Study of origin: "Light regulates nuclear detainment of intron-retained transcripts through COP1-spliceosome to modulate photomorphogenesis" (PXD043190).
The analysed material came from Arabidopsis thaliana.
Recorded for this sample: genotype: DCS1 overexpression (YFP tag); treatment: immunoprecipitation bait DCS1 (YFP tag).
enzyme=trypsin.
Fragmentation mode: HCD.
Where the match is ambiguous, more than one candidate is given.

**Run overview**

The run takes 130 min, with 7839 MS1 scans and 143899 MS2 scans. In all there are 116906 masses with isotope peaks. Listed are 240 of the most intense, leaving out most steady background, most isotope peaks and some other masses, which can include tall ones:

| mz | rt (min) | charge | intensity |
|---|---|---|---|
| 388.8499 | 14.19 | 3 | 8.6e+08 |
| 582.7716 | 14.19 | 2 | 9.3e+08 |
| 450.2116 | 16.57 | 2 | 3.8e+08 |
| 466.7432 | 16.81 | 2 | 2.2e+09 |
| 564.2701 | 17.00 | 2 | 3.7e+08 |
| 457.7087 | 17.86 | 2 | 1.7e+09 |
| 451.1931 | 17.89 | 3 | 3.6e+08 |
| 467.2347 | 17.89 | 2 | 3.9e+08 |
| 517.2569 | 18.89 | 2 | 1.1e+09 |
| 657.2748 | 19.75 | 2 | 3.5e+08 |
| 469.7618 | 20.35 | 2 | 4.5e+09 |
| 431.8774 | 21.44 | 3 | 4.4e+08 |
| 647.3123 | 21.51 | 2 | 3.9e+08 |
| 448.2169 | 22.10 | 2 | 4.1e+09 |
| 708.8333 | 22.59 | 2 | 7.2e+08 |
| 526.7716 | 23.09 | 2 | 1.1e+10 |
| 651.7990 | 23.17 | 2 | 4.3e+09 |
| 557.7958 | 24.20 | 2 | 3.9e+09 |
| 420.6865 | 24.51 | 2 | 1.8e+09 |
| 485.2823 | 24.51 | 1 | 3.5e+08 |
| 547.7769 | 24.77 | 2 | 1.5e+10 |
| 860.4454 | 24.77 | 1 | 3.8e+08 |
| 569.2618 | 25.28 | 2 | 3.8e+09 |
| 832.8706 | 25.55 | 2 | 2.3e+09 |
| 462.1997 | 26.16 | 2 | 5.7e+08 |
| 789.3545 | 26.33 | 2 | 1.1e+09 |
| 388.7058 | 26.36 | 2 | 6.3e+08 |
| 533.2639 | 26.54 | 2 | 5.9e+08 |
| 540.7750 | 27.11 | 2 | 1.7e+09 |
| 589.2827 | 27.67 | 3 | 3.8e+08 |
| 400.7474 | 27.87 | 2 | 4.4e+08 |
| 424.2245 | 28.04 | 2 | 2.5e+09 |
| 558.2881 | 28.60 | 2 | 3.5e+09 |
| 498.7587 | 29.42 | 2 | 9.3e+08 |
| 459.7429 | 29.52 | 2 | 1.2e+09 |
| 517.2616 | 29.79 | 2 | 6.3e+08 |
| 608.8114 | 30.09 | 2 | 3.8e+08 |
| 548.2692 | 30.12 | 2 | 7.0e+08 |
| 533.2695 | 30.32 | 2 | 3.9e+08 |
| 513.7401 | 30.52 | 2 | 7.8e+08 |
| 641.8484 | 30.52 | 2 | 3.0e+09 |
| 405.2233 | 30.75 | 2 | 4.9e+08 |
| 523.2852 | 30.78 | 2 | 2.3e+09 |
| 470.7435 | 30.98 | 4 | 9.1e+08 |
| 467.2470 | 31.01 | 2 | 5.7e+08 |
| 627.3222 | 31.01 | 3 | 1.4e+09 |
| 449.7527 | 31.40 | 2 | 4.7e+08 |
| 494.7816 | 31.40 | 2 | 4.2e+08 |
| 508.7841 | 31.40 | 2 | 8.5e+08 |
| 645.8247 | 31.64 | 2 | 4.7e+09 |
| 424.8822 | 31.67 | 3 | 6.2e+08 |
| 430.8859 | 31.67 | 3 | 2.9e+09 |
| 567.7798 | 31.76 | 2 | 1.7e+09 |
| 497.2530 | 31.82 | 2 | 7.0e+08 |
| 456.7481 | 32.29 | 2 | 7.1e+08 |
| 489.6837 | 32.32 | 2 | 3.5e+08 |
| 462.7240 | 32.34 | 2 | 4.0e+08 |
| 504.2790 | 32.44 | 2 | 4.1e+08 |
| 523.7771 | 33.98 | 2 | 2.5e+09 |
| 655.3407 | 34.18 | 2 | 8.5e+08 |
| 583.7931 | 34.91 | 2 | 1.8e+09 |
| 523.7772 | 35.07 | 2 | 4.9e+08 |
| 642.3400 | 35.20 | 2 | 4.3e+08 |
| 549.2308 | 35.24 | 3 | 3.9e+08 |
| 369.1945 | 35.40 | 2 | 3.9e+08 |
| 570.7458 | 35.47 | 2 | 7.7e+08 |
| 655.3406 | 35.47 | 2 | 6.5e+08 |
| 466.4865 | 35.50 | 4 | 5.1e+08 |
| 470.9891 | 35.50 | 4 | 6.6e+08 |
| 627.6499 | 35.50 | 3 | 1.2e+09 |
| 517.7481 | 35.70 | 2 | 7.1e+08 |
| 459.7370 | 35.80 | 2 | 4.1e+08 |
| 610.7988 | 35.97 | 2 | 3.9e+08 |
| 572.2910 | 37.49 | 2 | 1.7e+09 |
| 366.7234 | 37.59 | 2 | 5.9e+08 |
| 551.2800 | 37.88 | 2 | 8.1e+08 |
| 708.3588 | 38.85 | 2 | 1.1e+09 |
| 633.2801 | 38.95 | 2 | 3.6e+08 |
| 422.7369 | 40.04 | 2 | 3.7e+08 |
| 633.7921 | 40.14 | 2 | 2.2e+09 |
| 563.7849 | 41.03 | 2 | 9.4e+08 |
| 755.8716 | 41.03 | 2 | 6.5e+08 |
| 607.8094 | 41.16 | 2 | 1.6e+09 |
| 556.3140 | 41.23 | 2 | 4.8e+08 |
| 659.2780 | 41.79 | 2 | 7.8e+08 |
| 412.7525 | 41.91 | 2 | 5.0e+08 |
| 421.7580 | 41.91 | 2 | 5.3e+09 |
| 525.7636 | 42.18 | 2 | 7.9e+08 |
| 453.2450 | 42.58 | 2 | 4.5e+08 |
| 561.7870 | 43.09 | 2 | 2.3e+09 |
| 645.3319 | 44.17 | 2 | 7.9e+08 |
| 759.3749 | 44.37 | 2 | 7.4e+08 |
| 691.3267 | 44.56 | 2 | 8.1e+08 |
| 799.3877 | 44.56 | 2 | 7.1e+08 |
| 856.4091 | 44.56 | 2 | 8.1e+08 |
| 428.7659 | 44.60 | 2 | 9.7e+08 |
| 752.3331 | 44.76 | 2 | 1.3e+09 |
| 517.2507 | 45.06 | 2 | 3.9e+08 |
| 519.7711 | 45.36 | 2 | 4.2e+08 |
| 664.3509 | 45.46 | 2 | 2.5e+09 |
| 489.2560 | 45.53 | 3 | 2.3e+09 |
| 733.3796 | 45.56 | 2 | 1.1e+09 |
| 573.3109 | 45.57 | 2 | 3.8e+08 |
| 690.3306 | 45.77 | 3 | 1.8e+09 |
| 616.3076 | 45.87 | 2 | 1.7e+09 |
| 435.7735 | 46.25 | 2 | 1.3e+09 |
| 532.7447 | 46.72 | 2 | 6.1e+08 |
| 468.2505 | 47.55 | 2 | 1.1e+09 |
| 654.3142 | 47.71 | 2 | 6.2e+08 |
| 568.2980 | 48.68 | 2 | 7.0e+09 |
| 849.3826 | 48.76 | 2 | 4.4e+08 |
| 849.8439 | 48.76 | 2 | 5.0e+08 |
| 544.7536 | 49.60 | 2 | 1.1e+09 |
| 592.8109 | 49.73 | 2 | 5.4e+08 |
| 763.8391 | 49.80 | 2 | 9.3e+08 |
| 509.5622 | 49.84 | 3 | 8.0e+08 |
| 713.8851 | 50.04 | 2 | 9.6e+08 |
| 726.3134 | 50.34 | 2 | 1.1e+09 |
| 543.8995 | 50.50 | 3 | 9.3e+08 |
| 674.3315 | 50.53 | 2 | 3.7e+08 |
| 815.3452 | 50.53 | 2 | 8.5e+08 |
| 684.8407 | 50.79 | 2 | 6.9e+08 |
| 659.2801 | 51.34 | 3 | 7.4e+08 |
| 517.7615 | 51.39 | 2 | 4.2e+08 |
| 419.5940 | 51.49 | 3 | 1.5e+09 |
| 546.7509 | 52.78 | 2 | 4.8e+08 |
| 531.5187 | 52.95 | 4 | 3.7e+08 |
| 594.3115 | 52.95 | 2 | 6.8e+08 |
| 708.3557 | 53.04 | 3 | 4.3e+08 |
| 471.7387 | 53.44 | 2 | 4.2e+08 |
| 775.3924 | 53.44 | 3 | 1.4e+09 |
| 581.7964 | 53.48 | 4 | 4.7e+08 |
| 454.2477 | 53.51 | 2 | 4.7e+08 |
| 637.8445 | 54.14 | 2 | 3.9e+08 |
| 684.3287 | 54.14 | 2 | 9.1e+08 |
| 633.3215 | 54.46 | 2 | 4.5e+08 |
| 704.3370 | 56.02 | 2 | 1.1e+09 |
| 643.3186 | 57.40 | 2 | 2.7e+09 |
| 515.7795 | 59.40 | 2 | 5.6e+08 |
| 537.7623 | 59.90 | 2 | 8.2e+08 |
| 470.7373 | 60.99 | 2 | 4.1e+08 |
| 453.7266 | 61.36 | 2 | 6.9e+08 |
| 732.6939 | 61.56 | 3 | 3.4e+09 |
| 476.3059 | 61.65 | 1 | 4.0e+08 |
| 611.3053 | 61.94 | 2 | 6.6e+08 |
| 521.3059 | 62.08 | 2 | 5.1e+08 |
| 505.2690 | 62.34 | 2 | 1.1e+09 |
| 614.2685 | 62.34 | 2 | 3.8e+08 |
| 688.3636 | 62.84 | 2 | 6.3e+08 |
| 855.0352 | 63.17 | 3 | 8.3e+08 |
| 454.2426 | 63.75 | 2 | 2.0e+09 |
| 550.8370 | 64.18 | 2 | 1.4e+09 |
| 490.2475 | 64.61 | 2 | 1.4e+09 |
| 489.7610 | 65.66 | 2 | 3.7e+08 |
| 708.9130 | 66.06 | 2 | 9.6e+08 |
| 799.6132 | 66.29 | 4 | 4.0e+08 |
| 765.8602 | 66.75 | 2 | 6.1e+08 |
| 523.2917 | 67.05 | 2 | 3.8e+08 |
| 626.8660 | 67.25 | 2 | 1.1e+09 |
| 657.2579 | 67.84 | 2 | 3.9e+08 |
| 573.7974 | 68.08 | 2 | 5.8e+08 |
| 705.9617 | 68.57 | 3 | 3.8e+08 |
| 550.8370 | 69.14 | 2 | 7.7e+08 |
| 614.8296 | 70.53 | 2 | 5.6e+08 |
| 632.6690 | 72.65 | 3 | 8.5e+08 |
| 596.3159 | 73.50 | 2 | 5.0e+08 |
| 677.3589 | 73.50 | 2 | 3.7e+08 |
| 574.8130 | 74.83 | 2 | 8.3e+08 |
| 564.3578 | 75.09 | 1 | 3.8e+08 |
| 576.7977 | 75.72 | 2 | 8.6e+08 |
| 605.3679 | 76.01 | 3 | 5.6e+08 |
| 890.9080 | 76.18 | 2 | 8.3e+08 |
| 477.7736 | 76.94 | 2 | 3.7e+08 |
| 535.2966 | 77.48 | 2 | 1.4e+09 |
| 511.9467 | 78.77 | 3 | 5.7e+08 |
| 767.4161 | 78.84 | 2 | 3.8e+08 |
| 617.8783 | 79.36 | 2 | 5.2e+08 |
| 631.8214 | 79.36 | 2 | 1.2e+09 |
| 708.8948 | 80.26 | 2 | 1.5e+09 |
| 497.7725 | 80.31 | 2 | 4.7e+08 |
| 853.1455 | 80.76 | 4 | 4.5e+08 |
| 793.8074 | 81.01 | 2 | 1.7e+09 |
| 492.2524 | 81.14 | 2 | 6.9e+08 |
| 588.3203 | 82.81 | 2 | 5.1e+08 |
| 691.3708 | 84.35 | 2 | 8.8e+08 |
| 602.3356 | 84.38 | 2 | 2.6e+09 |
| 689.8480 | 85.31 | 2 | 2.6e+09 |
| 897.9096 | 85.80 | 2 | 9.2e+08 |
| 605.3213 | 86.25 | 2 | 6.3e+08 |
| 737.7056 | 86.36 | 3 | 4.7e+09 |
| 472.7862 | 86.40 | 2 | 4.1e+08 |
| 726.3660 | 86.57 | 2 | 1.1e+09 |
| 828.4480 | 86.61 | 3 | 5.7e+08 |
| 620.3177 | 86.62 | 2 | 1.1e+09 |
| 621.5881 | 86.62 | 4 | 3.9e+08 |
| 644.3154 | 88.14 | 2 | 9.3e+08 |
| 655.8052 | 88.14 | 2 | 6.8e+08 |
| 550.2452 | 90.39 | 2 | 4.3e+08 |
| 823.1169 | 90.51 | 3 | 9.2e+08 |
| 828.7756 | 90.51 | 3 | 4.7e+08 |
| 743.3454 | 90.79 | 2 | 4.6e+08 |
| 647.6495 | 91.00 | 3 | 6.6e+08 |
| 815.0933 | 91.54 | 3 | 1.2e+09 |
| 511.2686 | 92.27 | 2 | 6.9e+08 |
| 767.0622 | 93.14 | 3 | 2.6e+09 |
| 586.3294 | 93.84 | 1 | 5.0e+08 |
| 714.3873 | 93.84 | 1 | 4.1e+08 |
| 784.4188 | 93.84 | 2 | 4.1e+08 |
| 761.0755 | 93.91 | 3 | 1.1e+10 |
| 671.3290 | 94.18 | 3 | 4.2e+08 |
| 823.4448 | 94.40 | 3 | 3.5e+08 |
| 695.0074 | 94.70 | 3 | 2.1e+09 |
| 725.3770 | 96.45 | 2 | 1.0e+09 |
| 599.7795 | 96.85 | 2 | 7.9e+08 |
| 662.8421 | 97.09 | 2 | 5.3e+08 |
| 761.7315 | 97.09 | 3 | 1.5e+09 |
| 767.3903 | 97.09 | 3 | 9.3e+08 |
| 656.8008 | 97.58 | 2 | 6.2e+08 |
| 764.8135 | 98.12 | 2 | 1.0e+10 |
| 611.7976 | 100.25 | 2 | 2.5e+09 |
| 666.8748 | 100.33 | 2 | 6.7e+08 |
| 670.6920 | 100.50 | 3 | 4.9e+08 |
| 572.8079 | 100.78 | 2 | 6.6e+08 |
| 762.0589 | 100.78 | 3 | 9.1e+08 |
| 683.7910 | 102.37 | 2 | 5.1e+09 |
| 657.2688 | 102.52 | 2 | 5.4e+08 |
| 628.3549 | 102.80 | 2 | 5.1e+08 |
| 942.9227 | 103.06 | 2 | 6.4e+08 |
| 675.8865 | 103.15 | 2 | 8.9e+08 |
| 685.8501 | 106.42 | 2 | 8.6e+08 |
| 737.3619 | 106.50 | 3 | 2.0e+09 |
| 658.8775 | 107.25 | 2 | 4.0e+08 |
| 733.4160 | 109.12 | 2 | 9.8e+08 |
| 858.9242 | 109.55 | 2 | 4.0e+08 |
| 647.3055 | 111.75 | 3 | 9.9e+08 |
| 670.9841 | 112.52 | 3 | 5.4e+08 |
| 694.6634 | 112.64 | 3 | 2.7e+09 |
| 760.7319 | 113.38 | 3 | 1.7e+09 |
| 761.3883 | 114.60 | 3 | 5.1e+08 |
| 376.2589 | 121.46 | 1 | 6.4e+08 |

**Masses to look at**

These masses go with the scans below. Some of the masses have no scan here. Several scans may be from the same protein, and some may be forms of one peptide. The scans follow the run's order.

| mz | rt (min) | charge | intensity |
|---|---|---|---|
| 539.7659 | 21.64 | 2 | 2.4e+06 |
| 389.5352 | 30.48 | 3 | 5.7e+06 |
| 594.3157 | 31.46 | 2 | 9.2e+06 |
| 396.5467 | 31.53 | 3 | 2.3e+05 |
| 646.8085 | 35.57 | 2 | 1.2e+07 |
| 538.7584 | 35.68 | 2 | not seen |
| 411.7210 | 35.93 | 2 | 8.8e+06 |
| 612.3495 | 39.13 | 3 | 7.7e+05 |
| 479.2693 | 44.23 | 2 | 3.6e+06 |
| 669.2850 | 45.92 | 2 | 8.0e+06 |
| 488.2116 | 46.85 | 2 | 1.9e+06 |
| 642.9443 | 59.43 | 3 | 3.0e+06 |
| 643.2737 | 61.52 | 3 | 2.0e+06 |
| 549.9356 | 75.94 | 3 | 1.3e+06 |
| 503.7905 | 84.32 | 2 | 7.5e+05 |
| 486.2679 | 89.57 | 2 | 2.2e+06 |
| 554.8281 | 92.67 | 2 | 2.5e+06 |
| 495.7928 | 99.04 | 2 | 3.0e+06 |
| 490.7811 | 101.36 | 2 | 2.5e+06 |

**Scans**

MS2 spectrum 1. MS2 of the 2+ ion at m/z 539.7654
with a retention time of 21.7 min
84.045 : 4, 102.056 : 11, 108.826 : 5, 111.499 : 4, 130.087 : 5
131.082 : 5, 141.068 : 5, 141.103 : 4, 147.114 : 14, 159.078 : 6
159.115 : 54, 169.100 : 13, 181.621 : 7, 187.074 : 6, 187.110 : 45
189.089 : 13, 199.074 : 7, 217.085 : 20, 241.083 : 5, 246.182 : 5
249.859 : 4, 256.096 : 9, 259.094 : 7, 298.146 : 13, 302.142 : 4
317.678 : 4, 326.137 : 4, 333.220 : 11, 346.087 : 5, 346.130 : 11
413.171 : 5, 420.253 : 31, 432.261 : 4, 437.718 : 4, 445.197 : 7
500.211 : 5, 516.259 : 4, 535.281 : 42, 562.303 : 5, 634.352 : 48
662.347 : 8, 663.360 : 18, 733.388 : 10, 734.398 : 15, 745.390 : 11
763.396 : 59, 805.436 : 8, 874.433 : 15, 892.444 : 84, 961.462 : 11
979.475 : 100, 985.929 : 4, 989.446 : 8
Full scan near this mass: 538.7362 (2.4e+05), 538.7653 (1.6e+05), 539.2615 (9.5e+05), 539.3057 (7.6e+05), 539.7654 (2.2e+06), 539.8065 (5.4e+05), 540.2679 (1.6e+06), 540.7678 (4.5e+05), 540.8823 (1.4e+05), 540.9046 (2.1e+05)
Identified fragments: 147.11 y1 +K, 246.18 y2 +V, 333.22 y3 +S, 420.25 y4 +S, 535.28 y5 +D, 634.35 y6 +V, 317.68 y6++, 763.40 y7 +E, 892.44 y8 +E, 979.48 y9 +S, 187.11 b2 +VS, 445.20 b4 +EE, 130.09 y1-NH3, 745.39 y7-H2O, 874.43 y8-H2O, 437.72 y8-H2O++, 961.46 y9-H2O, 169.10 b2-H2O, 298.15 b3-H2O, 159.12 a2, 189.09 internal SE-CO, 199.07 internal SE-H2O, 217.09 internal SE, 241.08 internal EE-H2O, 259.09 internal EE, 302.14 internal VDS, 346.13 internal SEE, 84.05 Imm-E-H2O, 102.06 Imm-E
Best match: VSEEVDSSVK (confidence 99%)
From: Translation initiation factor IF-2, chloroplastic (At1g17220, Q9SHI1)

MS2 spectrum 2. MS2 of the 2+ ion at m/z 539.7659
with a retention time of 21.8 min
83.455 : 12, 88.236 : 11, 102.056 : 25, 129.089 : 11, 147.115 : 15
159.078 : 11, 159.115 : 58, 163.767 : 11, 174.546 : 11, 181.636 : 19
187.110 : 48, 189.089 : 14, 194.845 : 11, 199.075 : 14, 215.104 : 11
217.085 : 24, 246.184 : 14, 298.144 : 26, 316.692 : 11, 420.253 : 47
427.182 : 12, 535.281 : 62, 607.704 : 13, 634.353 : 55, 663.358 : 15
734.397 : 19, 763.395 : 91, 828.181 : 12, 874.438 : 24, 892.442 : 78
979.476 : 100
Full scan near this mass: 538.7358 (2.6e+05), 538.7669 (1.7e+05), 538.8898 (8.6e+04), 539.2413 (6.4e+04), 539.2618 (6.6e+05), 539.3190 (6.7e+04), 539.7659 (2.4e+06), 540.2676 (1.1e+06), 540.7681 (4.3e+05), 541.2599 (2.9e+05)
The same precursor as scan 1 and at about the same time. Recurring here: scan 1's y1, y2, y4, y5, y6, y7, y8 and y9.
Identified fragments: 147.12 y1 +K, 246.18 y2 +V, 420.25 y4 +SS, 535.28 y5 +D, 634.35 y6 +V, 763.40 y7 +E, 892.44 y8 +E, 979.48 y9 +S, 187.11 b2 +VS, 874.44 y8-H2O, 298.14 b3-H2O, 427.18 b4-H2O, 159.12 a2, 189.09 internal SE-CO, 199.08 internal SE-H2O, 215.10 internal VD, 217.09 internal SE, 102.06 Imm-E
Best match: VSEEVDSSVK (confidence 99%)
From: Translation initiation factor IF-2, chloroplastic (At1g17220, Q9SHI1)

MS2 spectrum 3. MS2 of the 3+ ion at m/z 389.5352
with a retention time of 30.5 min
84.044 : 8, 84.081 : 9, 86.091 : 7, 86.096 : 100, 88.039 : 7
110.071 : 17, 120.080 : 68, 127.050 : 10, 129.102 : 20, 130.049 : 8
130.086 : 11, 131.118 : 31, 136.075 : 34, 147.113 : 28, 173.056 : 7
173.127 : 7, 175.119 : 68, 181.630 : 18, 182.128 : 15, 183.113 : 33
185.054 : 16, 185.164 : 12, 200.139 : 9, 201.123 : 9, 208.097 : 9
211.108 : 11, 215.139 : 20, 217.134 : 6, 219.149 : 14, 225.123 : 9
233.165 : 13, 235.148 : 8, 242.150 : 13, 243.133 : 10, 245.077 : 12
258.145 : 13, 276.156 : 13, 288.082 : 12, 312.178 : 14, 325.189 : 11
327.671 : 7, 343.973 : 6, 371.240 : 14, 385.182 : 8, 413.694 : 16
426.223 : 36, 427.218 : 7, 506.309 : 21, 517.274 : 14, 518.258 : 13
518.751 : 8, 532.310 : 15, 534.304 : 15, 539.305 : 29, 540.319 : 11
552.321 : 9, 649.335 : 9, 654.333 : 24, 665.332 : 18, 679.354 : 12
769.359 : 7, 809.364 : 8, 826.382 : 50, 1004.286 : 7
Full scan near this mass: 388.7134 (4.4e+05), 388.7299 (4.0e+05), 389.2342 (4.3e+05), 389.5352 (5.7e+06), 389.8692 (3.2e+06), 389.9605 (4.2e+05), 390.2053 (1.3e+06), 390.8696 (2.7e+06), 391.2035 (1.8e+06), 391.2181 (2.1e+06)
Identified fragments: 175.12 y1 +R, 312.18 y2 +H, 426.22 y3 +N, 539.31 y4 +L, 654.33 y5 +D, 327.67 y5++, 769.36 y6 +D, 385.18 y6++, 826.38 y7 +G, 413.69 y7++, 242.15 b2 +LQ, 225.12 b2-NH3, 288.08 internal GDD, 84.04 Imm-Q-NH3, 86.10 Imm-L/I, 88.04 Imm-D, 110.07 Imm-H
Best match: LQVGDDLNHR (confidence 99%)
From: Trans-cinnamate 4-monooxygenase (CYP73A5, P92994)

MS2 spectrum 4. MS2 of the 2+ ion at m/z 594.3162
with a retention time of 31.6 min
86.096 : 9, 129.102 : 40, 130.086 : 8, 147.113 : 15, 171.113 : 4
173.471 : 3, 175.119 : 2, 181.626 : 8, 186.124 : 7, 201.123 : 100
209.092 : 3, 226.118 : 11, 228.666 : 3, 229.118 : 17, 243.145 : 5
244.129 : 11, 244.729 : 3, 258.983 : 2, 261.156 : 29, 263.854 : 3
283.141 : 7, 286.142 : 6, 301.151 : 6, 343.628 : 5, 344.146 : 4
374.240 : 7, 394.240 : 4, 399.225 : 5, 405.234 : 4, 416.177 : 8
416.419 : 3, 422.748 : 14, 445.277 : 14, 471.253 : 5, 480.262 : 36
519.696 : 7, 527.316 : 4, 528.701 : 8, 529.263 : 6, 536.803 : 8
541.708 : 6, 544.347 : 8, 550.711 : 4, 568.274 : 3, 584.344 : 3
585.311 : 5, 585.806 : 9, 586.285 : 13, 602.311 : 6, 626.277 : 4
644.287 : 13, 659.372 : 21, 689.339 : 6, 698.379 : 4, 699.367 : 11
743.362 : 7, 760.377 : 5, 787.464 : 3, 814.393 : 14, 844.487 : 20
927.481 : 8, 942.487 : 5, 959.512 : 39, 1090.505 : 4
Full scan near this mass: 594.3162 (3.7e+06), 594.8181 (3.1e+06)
Identified fragments: 147.11 y1 +K, 261.16 y2 +N, 374.24 y3 +L, 445.28 y4 +A, 544.35 y5 +V, 659.37 y6 +D, 787.46 y7 +K, 394.24 y7++, 844.49 y8 +G, 422.75 y8++, 959.51 y9 +D, 480.26 y9++, 536.80 y10++ +I, 229.12 b2 +DI, 344.15 b3 +D, 529.26 b5 +GK, 644.29 b6 +D, 743.36 b7 +V, 814.39 b8 +A, 927.48 b9 +L, 129.10 y1-H2O, 130.09 y1-NH3, 243.15 y2-H2O, 244.13 y2-NH3, 527.32 y5-NH3, 942.49 y9-NH3, 471.25 y9-H2O++, 626.28 b6-H2O, 201.12 a2, 585.31 prec-H2O++, 585.81 prec-NH3++, 171.11 internal VA, 186.12 internal GK, 286.14 internal IDG, 301.15 internal DGK, 399.23 internal DVAL, 416.18 internal DGKD, 86.10 Imm-L/I
Best match: DIDGKDVALNK (confidence 99%)
From: Phospholipid hydroperoxide glutathione peroxidase 1, chloroplastic (GPX1, P52032)

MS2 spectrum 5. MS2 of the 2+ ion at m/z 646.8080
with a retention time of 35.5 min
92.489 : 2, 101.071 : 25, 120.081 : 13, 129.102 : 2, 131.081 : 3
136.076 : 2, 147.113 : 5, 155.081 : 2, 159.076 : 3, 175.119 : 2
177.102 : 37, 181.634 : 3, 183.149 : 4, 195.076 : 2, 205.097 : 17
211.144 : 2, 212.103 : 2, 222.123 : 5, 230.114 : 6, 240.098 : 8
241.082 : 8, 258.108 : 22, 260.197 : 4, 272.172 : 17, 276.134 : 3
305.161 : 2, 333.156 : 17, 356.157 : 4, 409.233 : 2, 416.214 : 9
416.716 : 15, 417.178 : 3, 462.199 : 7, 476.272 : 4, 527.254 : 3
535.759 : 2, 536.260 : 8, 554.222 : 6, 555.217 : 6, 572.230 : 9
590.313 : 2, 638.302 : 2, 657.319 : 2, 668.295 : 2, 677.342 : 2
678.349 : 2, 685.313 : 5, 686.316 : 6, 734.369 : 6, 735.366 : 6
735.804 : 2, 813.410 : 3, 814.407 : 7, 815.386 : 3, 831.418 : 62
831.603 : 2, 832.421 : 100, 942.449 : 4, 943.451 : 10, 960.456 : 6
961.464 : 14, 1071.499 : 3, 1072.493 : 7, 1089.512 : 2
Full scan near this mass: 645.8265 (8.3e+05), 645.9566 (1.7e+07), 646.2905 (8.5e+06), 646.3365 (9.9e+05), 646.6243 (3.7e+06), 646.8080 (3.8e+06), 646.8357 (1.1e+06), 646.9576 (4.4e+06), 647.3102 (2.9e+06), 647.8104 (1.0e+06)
Identified fragments: 147.11 y1 +K, 260.20 y2 +I, 476.27 y4 +SE, 590.31 y5 +N, 677.34 y6 +S, 734.37 y7 +G, 831.42 y8 +P, 416.21 y8++, 960.46 y9 +E, 205.10 b2 +GF, 333.16 b3 +Q, 462.20 b4 +E, 129.10 y1-H2O, 813.41 y8-H2O, 942.45 y9-H2O, 1071.50 y10-NH3, 535.76 y10-H2O++, 177.10 a2, 305.16 a3, 638.30 prec-NH3++, 155.08 internal PG, 230.11 internal QE-CO, 240.10 internal QE-H2O, 258.11 internal QE, 276.13 internal FQ, 356.16 internal PGSN, 572.23 internal PGSNSE, 101.07 Imm-Q, 120.08 Imm-F
Best match: GFQEPGSNSEIK (confidence 99%)
From: Phospholipid hydroperoxide glutathione peroxidase 1, chloroplastic (GPX1, P52032)

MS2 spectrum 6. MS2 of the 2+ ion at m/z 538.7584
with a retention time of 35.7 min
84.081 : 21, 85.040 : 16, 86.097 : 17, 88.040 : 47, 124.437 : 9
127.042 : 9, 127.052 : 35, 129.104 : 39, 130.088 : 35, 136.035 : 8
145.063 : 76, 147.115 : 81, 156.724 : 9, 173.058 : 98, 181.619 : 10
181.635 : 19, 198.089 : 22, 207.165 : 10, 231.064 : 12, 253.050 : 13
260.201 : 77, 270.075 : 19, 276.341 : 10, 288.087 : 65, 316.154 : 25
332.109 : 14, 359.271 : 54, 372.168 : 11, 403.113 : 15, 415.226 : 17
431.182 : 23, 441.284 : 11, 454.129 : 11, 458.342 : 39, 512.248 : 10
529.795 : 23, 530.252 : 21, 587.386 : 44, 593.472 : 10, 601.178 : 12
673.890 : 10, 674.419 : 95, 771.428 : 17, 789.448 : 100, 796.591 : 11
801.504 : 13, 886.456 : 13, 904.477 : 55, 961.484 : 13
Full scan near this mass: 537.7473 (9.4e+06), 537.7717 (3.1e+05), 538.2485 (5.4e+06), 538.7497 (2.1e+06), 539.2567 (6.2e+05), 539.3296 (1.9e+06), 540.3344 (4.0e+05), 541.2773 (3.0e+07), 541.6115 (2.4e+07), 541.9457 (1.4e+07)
Identified fragments: 147.12 y1 +K, 260.20 y2 +L, 359.27 y3 +V, 458.34 y4 +V, 587.39 y5 +E, 674.42 y6 +S, 789.45 y7 +D, 904.48 y8 +D, 173.06 b2 +DG, 288.09 b3 +D, 403.11 b4 +D, 129.10 y1-H2O, 130.09 y1-NH3, 270.08 b3-H2O, 601.18 b6-H2O, 88.04 a1, 145.06 a2, 530.25 prec-NH3++, 231.06 internal DD, 316.15 internal SEV, 415.23 internal SEVV, 431.18 internal DSEV, 84.08 Imm-K-NH3, 86.10 Imm-L/I
Best match: DGDDSEVVLK (confidence 99%)
From: Translation initiation factor IF-2, chloroplastic (At1g17220, Q9SHI1)

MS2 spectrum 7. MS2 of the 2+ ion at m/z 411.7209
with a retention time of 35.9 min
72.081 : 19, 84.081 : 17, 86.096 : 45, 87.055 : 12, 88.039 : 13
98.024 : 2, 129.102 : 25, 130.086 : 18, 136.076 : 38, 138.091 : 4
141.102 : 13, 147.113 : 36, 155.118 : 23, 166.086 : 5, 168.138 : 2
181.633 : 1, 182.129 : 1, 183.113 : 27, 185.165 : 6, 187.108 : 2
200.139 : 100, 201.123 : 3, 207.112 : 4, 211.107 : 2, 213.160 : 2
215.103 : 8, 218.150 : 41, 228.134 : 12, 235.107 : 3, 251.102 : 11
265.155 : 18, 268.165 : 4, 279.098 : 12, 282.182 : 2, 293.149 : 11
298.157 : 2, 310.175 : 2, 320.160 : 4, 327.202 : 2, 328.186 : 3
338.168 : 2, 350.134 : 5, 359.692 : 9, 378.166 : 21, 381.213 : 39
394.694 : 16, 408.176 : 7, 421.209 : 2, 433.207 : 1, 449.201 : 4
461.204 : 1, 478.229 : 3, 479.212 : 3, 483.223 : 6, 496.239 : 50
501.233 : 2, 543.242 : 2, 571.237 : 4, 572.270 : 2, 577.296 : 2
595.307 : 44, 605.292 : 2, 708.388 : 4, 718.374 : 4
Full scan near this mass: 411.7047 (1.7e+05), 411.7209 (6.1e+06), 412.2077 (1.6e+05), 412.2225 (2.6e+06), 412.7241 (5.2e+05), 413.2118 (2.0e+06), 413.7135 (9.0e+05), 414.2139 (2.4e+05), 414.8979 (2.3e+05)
Identified fragments: 147.11 y1 +K, 218.15 y2 +A, 381.21 y3 +Y, 496.24 y4 +D, 595.31 y5 +V, 298.16 y5++, 708.39 y6 +L, 228.13 b2 +NL, 327.20 b3 +V, 605.29 b5 +DY, 129.10 y1-H2O, 130.09 y1-NH3, 201.12 y2-NH3, 478.23 y4-H2O, 479.21 y4-NH3, 577.30 y5-H2O, 211.11 b2-NH3, 310.18 b3-NH3, 87.06 a1, 200.14 a2, 185.17 internal LV-CO, 187.11 internal VD-CO, 207.11 internal YA-CO, 213.16 internal LV, 215.10 internal VD, 235.11 internal YA, 251.10 internal DY-CO, 279.10 internal DY, 328.19 internal LVD, 350.13 internal DYA, 378.17 internal VDY, 449.20 internal VDYA, 72.08 Imm-V, 84.08 Imm-K-NH3, 86.10 Imm-L/I, 88.04 Imm-D, 136.08 Imm-Y
Best match: NLVDYAK (confidence 99%)
From: Trans-cinnamate 4-monooxygenase (CYP73A5, P92994)

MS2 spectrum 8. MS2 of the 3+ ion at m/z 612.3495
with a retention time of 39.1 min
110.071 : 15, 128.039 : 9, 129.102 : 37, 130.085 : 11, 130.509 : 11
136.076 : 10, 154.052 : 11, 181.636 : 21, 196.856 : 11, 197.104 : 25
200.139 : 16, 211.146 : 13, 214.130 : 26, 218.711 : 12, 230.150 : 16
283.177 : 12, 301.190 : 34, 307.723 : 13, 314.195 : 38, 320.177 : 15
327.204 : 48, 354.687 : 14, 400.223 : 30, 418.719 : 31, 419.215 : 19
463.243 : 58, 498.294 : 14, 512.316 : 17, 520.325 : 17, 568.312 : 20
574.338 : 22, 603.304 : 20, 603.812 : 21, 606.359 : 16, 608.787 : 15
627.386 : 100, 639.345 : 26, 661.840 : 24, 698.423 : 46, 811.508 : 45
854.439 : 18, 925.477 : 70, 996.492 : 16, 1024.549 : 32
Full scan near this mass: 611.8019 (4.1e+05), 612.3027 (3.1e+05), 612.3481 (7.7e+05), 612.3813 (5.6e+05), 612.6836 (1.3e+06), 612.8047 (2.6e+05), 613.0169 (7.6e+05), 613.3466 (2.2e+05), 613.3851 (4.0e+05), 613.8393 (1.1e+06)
Identified fragments: 301.19 y3 +PGK, 627.39 y6 +PTK, 314.20 y6++, 698.42 y7 +A, 811.51 y8 +L, 400.22 b4, 568.31 b6 +PA, 639.35 b7 +A, 320.18 b7++, 854.44 b9 +SQ, 925.48 b10 +A, 463.24 b10++, 1024.55 b11 +V, 129.10 y1-H2O, 130.09 y1-NH3, 283.18 y3-H2O, 512.32 y5-H2O, 354.69 b8-H2O++, 418.72 b9-H2O++, 419.22 b9-NH3++, 230.15 internal TK, 327.20 internal PTK
Best match: KGVDPAASQAVLAPTKPGK (confidence 99%)
From: Translation initiation factor IF-2, chloroplastic (At1g17220, Q9SHI1)

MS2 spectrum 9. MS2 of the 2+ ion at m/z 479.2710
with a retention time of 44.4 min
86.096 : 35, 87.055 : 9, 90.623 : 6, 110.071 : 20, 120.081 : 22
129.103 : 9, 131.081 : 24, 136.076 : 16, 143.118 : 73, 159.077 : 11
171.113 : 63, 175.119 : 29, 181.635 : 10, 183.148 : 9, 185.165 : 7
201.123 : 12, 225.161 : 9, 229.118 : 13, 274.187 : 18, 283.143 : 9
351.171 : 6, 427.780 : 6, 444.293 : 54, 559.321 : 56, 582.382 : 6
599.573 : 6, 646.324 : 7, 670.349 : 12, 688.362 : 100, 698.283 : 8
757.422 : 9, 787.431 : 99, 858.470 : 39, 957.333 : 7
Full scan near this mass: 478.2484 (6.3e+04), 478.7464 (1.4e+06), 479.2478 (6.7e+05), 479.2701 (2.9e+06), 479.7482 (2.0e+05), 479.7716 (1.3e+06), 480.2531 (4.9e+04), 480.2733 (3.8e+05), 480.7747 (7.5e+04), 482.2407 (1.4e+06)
Identified fragments: 175.12 y1 +R, 274.19 y2 +V, 444.29 y4 +GL, 559.32 y5 +D, 688.36 y6 +E, 787.43 y7 +V, 858.47 y8 +A, 171.11 b2 +VA, 670.35 y6-H2O, 143.12 a2, 201.12 internal VE-CO, 229.12 internal VE, 86.10 Imm-L/I
Best match: VAVEDGLVR (confidence 99%)
From: Protein MANNAN SYNTHESIS-RELATED 2 (MSR2, Q0WPA5)

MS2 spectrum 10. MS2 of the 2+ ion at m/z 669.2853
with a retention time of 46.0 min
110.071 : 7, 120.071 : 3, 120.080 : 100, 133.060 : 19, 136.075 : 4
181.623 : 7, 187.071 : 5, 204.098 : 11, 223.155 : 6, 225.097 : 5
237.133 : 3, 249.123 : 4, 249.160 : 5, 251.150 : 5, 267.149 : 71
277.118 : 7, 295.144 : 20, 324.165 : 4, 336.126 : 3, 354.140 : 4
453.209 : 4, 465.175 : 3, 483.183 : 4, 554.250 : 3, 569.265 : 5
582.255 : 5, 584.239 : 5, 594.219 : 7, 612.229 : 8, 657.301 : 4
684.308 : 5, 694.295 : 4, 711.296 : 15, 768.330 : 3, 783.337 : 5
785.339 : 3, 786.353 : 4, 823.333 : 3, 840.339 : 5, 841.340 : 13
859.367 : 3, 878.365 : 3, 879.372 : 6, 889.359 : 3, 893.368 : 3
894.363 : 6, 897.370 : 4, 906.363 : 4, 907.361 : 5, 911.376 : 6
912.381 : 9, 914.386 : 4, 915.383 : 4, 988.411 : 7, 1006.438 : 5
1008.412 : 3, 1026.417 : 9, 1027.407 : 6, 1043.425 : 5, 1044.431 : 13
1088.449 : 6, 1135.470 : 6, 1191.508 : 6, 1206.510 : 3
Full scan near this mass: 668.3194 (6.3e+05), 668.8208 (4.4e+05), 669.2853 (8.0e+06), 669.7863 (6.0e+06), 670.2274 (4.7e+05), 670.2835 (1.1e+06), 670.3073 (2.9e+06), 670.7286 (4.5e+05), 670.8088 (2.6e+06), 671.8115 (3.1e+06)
Identified fragments: 133.06 y1 +N, 204.10 y2 +A, 569.27 y5 +HVE, 785.34 y7 +ES, 914.39 y8 +E, 1043.43 y9 +E, 295.14 b2 +FF, 906.36 b7, 187.07 y2-NH3, 897.37 y8-NH3, 267.15 a2, 878.37 a7, 225.10 internal SH, 237.13 internal HV, 249.12 internal FE-CO, 277.12 internal FE, 324.17 internal SHV, 354.14 internal ESH, 453.21 internal ESHV, 483.18 internal EESH, 110.07 Imm-H, 120.08 Imm-F, 915.38 y8 13C
Best match: FFEEESHVEAN (confidence 99%)
From: Trans-cinnamate 4-monooxygenase (CYP73A5, P92994)

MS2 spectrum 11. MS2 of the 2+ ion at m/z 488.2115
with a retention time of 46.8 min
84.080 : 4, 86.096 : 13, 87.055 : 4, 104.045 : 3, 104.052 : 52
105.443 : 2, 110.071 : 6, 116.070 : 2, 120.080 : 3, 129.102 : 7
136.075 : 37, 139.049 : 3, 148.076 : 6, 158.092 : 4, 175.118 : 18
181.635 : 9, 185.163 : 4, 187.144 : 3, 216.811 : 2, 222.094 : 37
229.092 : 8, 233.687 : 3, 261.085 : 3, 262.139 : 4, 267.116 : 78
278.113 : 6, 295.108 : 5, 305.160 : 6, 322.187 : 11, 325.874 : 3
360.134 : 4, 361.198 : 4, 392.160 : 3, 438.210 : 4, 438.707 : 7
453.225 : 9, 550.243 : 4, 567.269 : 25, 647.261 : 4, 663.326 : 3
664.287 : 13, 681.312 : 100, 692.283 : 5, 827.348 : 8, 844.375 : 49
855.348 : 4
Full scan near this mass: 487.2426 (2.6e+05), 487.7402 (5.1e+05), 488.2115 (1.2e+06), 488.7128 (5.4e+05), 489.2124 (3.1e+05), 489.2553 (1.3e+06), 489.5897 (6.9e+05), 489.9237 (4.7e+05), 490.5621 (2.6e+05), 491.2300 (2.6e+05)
Identified fragments: 175.12 y1 +R, 322.19 y2 +F, 453.23 y3 +M, 567.27 y4 +N, 681.31 y5 +N, 844.38 y6 +Y, 295.11 b2 +MY, 158.09 y1-NH3, 305.16 y2-NH3, 550.24 y4-NH3, 664.29 y5-NH3, 827.35 y6-NH3, 267.12 a2, 229.09 internal NN, 278.11 internal YN, 360.13 internal NNM, 87.06 Imm-N, 104.05 Imm-M, 120.08 Imm-F, 136.08 Imm-Y
Best match: MYNNMFR (confidence 99%)
From: Trans-cinnamate 4-monooxygenase (CYP73A5, P92994)

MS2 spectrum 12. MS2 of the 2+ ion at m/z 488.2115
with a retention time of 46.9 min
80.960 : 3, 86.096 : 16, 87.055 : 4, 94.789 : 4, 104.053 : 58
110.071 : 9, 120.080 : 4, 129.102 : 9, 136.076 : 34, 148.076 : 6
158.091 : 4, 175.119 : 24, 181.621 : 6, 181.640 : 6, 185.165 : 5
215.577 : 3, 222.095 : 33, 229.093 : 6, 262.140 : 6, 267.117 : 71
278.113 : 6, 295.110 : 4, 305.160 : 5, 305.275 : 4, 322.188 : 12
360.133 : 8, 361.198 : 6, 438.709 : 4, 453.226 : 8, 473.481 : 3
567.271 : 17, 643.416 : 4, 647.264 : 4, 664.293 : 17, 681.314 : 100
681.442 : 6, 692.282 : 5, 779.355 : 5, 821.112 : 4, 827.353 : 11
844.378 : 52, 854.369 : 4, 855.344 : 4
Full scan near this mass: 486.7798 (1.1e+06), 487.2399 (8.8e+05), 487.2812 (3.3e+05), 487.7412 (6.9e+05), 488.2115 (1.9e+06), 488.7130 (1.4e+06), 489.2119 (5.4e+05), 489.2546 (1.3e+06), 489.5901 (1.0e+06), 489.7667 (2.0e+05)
The same precursor as scan 11 and at about the same time. Shared peaks include that scan's b2, y1, y2, y3, y4, y5 and y6.
Identified fragments: 175.12 y1 +R, 322.19 y2 +F, 453.23 y3 +M, 567.27 y4 +N, 681.31 y5 +N, 844.38 y6 +Y, 295.11 b2 +MY, 158.09 y1-NH3, 305.16 y2-NH3, 664.29 y5-NH3, 827.35 y6-NH3, 267.12 a2, 229.09 internal NN, 278.11 internal YN, 360.13 internal NNM, 87.06 Imm-N, 104.05 Imm-M, 120.08 Imm-F, 136.08 Imm-Y
Best match: MYNNMFR (confidence 99%)
From: Trans-cinnamate 4-monooxygenase (CYP73A5, P92994)

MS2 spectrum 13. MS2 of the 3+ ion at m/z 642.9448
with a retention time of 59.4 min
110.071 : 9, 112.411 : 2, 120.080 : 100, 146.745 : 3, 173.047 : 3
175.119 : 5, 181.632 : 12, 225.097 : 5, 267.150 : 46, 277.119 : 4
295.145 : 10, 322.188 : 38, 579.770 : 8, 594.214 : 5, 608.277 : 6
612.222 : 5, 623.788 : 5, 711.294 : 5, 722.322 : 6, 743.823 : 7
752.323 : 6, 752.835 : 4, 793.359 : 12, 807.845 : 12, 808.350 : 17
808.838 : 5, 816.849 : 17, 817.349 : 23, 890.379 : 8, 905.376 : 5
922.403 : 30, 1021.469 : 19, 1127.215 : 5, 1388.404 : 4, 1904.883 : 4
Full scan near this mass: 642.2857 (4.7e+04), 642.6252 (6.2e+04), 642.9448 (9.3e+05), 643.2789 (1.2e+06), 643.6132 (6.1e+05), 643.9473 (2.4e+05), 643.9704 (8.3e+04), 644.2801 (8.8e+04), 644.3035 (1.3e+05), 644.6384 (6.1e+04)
Against scan 10, this peptide measures about 589.26 Da heavier. Recurring here: that scan's b2. Shifted by that mass: that scan's y1 to 722.32 (y6 here), y2 to 793.36 (y7 here).
Identified fragments: 175.12 y1 +R, 322.19 y2 +F, 608.28 y5 +GND, 722.32 y6 +N, 793.36 y7 +A, 922.40 y8 +E, 1021.47 y9 +V, 579.77 y10++ +H, 752.32 y13++ +EES, 816.85 y14++ +E, 890.38 y15++ +F, 295.15 b2 +FF, 905.38 y8-NH3, 807.85 y14-H2O++, 267.15 a2, 225.10 internal SH, 277.12 internal FE, 110.07 Imm-H, 120.08 Imm-F, 808.35 y14-H2O++ 13C, 817.35 y14++ 13C
Best match: FFEEESHVEANGNDFR (confidence 99%)
From: Trans-cinnamate 4-monooxygenase (CYP73A5, P92994)

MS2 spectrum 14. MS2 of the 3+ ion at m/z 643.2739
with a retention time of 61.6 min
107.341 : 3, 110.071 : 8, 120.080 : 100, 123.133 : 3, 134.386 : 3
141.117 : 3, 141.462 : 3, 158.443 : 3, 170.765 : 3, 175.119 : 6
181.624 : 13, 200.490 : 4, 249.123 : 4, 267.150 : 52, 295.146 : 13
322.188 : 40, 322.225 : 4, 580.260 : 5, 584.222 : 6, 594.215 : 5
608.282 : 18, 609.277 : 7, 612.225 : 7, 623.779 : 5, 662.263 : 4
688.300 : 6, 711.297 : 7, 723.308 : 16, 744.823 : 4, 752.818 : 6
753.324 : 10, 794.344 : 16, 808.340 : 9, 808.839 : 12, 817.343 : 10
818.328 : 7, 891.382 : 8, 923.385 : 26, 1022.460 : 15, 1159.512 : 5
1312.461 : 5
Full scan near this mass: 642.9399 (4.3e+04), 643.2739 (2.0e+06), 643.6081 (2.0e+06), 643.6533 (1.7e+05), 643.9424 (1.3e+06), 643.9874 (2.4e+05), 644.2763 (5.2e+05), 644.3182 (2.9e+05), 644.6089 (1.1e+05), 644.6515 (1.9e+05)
Relative to scan 13, this peptide measures about 0.99 Da heavier. Shared peaks include that scan's b2, y1, y2 and y5. Shifted by that mass, divided by the ion's charge: scan 13's y6 to 723.31, y7 to 794.34, y8 to 923.39, y9 to 1022.46, y10++ to 580.26.
Identified fragments: 175.12 y1 +R, 322.19 y2 +F, 608.28 y5 +GND, 723.31 y6 +N(+0.98), 794.34 y7 +A, 923.39 y8 +E, 1022.46 y9 +V, 1159.51 y10 +H, 580.26 y10++, 623.78 y11++ +S, 688.30 y12++ +E, 752.82 y13++ +E, 817.34 y14++ +E, 295.15 b2 +FF, 808.34 y14-H2O++, 808.84 y14-NH3++, 267.15 a2, 110.07 Imm-H, 120.08 Imm-F, 753.32 y13++ 13C
Best match: FFEEESHVEAN(+0.98)GNDFR (confidence 99%)
From: Trans-cinnamate 4-monooxygenase (CYP73A5, P92994)

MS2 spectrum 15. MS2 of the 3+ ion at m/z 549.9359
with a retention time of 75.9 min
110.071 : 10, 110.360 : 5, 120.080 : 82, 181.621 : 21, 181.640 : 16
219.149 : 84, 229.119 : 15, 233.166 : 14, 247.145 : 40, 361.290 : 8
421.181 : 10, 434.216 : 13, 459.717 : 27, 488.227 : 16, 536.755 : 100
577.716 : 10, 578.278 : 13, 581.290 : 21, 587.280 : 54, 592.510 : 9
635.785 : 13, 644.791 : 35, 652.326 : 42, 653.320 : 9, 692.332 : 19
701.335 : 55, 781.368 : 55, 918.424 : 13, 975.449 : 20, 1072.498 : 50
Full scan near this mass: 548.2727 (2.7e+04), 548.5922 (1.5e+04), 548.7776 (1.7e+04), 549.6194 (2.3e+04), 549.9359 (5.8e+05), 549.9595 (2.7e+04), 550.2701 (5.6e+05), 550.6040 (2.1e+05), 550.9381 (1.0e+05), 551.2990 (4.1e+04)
Identified fragments: 434.22 y4, 581.29 y5 +F, 652.33 y6 +A, 781.37 y7 +E, 918.42 y8 +H, 459.72 y8++, 975.45 y9 +G, 488.23 y9++, 1072.50 y10 +P, 536.76 y10++, 587.28 y11++ +T, 644.79 y12++ +D, 701.34 y13++ +L, 247.15 b2 +VF, 578.28 y11-H2O++, 635.79 y12-H2O++, 692.33 y13-H2O++, 219.15 a2, 229.12 internal LD, 421.18 internal PGHE, 110.07 Imm-H, 120.08 Imm-F
Best match: VFLDTPGHEAFGAMR (confidence 99%)
From: Translation initiation factor IF-2, chloroplastic (At1g17220, Q9SHI1)

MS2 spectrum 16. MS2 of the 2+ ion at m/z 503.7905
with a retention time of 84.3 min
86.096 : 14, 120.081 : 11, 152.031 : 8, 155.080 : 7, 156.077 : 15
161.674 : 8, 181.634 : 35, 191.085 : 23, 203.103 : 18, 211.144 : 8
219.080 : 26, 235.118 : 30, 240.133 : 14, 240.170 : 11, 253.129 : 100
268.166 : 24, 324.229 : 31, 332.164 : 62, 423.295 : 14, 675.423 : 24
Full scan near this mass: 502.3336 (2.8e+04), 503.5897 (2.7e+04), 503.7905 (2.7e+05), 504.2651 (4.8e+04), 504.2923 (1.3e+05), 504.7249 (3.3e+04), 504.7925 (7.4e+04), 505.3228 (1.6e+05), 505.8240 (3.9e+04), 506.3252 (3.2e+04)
Identified fragments: 156.08 y1 +H, 253.13 y2 +P, 675.42 y6, 219.08 b2 +M(+15.99)A, 332.16 b3 +I, 235.12 y2-H2O, 155.08 b2-CH4SO, 268.17 b3-CH4SO, 191.09 a2, 211.14 internal IP, 324.23 internal IPL, 423.30 internal PLLV, 86.10 Imm-L/I
Best match: M(+15.99)AIPLLVPH (confidence 99%)
From: Trans-cinnamate 4-monooxygenase (CYP73A5, P92994)

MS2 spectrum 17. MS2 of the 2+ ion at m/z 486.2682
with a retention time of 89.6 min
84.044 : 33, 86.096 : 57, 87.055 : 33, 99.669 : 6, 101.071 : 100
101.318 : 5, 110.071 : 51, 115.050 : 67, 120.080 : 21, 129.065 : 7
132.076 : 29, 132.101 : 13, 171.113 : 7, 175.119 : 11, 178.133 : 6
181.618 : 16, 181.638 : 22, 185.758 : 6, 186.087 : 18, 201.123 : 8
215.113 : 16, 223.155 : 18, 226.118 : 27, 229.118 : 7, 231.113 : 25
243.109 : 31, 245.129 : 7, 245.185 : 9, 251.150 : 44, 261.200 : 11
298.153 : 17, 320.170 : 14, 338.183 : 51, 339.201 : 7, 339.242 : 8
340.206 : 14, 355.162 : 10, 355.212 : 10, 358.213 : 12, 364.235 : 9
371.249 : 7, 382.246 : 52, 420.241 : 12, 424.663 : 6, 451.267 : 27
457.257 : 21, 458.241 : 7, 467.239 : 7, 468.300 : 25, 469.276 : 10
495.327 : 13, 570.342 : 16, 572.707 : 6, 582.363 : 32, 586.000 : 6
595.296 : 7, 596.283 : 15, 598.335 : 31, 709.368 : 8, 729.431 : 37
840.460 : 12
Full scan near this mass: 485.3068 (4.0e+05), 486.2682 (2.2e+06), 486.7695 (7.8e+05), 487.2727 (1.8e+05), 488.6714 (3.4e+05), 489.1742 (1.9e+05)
Identified fragments: 132.10 y1 +L, 245.19 y2 +I, 382.25 y3 +H, 495.33 y4 +L, 582.36 y5 +S, 729.43 y6 +F, 115.05 b2 +GG, 243.11 b3 +Q, 364.24 y3-H2O, 840.46 y7-NH3, 420.24 y7-H2O++, 87.06 a2, 215.11 a3, 320.17 internal SLH-H2O, 338.18 internal SLH, 451.27 internal SLHI, 84.04 Imm-Q-NH3, 86.10 Imm-L/I, 101.07 Imm-Q, 110.07 Imm-H, 120.08 Imm-F
Best match: GGQFSLHIL (confidence 99%)
From: Trans-cinnamate 4-monooxygenase (CYP73A5, P92994)

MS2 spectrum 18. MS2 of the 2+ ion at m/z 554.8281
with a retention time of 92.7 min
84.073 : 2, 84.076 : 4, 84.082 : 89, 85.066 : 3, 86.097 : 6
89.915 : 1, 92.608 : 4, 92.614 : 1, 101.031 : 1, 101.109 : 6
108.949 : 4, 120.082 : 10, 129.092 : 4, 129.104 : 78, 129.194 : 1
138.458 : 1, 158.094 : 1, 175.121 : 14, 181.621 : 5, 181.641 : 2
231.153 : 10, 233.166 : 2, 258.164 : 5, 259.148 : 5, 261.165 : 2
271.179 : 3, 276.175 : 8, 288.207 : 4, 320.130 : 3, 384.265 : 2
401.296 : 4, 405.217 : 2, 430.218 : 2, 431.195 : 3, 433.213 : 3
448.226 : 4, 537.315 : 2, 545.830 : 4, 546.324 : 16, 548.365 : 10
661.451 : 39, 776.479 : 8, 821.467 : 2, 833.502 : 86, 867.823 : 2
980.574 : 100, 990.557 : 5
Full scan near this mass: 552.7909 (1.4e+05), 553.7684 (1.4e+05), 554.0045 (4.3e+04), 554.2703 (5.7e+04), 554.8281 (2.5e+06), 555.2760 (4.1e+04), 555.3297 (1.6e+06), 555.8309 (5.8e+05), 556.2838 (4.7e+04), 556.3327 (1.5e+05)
Identified fragments: 175.12 y1 +R, 288.21 y2 +L, 401.30 y3 +L, 548.37 y4 +F, 661.45 y5 +L, 776.48 y6 +D, 833.50 y7 +G, 980.57 y8 +F, 276.18 b2 +KF, 448.23 b4 +GD, 821.47 b7 +LFL, 158.09 y1-NH3, 271.18 y2-NH3, 384.27 y3-NH3, 258.16 b2-H2O, 259.15 b2-NH3, 430.22 b4-H2O, 101.11 a1, 545.83 prec-H2O++, 546.32 prec-NH3++, 261.17 internal LF, 320.13 internal FGD, 433.21 internal FGDL, 84.08 Imm-K-NH3, 86.10 Imm-L/I, 120.08 Imm-F
Best match: KFGDLFLLR (confidence 99%)
From: Trans-cinnamate 4-monooxygenase (CYP73A5, P92994)

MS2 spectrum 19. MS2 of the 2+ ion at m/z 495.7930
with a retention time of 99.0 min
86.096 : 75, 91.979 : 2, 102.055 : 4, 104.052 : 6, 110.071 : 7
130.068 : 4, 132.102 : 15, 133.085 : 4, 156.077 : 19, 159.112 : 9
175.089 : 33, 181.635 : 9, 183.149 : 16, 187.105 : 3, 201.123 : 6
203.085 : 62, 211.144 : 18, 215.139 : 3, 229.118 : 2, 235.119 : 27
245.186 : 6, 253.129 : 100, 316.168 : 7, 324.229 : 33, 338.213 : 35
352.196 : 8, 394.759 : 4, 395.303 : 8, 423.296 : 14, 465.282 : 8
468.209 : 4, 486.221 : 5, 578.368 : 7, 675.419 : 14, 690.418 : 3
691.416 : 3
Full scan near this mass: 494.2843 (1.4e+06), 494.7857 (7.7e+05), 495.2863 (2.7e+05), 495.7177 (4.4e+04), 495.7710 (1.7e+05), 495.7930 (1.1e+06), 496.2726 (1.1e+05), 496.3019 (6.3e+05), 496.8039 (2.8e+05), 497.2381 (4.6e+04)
Relative to scan 16, this peptide measures about 16.00 Da lighter. The peaks in common include that scan's y1, y2 and y6. Moved by the same mass: scan 16's b2 to 203.09, b3 to 316.17.
Identified fragments: 156.08 y1 +H, 253.13 y2 +P, 352.20 y3 +V, 465.28 y4 +L, 578.37 y5 +L, 675.42 y6 +P, 338.21 y6++, 394.76 y7++ +I, 203.09 b2 +MA, 316.17 b3 +I, 235.12 y2-H2O, 175.09 a2, 183.15 internal IP-CO, 211.14 internal IP, 324.23 internal IPL, 423.30 internal PLLV, 86.10 Imm-L/I, 104.05 Imm-M, 110.07 Imm-H
Best match: MAIPLLVPH (confidence 99%)
From: Trans-cinnamate 4-monooxygenase (CYP73A5, P92994)

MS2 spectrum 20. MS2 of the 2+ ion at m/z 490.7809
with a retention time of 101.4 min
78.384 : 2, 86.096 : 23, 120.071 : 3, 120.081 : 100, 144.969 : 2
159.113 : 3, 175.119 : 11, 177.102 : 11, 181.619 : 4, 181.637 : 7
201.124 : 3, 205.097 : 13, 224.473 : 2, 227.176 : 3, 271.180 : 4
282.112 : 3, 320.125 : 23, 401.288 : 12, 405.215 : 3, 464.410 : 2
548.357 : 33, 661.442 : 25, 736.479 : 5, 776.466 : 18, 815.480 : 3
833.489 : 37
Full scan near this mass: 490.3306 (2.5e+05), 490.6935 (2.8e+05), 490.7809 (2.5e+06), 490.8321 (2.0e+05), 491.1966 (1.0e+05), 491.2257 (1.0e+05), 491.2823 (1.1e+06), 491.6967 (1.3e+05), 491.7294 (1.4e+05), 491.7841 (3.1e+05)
Relative to scan 18, this peptide measures about 128.09 Da lighter. Shared peaks include scan 18's y1, y3, y4, y5, y6 and y7. Shifted by that mass: that scan's b4 to 320.13 (b3 here).
Identified fragments: 175.12 y1 +R, 401.29 y3 +LL, 548.36 y4 +F, 661.44 y5 +L, 776.47 y6 +D, 833.49 y7 +G, 205.10 b2 +FG, 320.13 b3 +D, 271.18 y2-NH3, 815.48 y7-H2O, 177.10 a2, 227.18 internal LL, 86.10 Imm-L/I, 120.08 Imm-F
Best match: FGDLFLLR (confidence 99%)
From: Trans-cinnamate 4-monooxygenase (CYP73A5, P92994)

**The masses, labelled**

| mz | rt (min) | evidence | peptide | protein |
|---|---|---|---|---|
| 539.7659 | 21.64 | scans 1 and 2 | VSEEVDSSVK | At1g17220 |
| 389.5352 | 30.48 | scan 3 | LQVGDDLNHR | CYP73A5 |
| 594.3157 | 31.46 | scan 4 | DIDGKDVALNK | GPX1 |
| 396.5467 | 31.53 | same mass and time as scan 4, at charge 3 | DIDGKDVALNK | GPX1 |
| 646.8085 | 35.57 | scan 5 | GFQEPGSNSEIK | GPX1 |
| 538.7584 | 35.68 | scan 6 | DGDDSEVVLK | At1g17220 |
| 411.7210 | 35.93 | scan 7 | NLVDYAK | CYP73A5 |
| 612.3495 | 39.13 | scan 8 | KGVDPAASQAVLAPTKPGK | At1g17220 |
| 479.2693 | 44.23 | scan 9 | VAVEDGLVR | MSR2 |
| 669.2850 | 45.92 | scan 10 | FFEEESHVEAN | CYP73A5 |
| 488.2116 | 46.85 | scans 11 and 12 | MYNNMFR | CYP73A5 |
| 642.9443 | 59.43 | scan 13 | FFEEESHVEANGNDFR | CYP73A5 |
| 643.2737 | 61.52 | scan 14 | FFEEESHVEAN(+0.98)GNDFR | CYP73A5 |
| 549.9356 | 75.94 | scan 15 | VFLDTPGHEAFGAMR | At1g17220 |
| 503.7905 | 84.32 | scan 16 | M(+15.99)AIPLLVPH | CYP73A5 |
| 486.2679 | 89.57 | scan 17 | GGQFSLHIL | CYP73A5 |
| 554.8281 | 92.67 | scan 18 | KFGDLFLLR | CYP73A5 |
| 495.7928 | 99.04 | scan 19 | MAIPLLVPH | CYP73A5 |
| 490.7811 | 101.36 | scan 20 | FGDLFLLR | CYP73A5 |

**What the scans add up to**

- Scans 1, 2, 6, 8 and 15: 4 peptides of Translation initiation factor IF-2, chloroplastic (At1g17220, Q9SHI1). These scans cover residues 94-103, 300-309, 326-344 and 555-569 of its 1026 residues.
- Scans 3, 7, 10, 11, 12, 13, 14, 16, 17, 18, 19 and 20: 9 peptides of Trans-cinnamate 4-monooxygenase (CYP73A5, P92994). These scans cover residues 47-72, 182-188, 369-377, 421-436 and 485-493 of its 505 residues.
- Scans 4 and 5: 2 peptides of Phospholipid hydroperoxide glutathione peroxidase 1, chloroplastic (GPX1, P52032). These scans cover residues 86-96 and 144-155 of its 236 residues.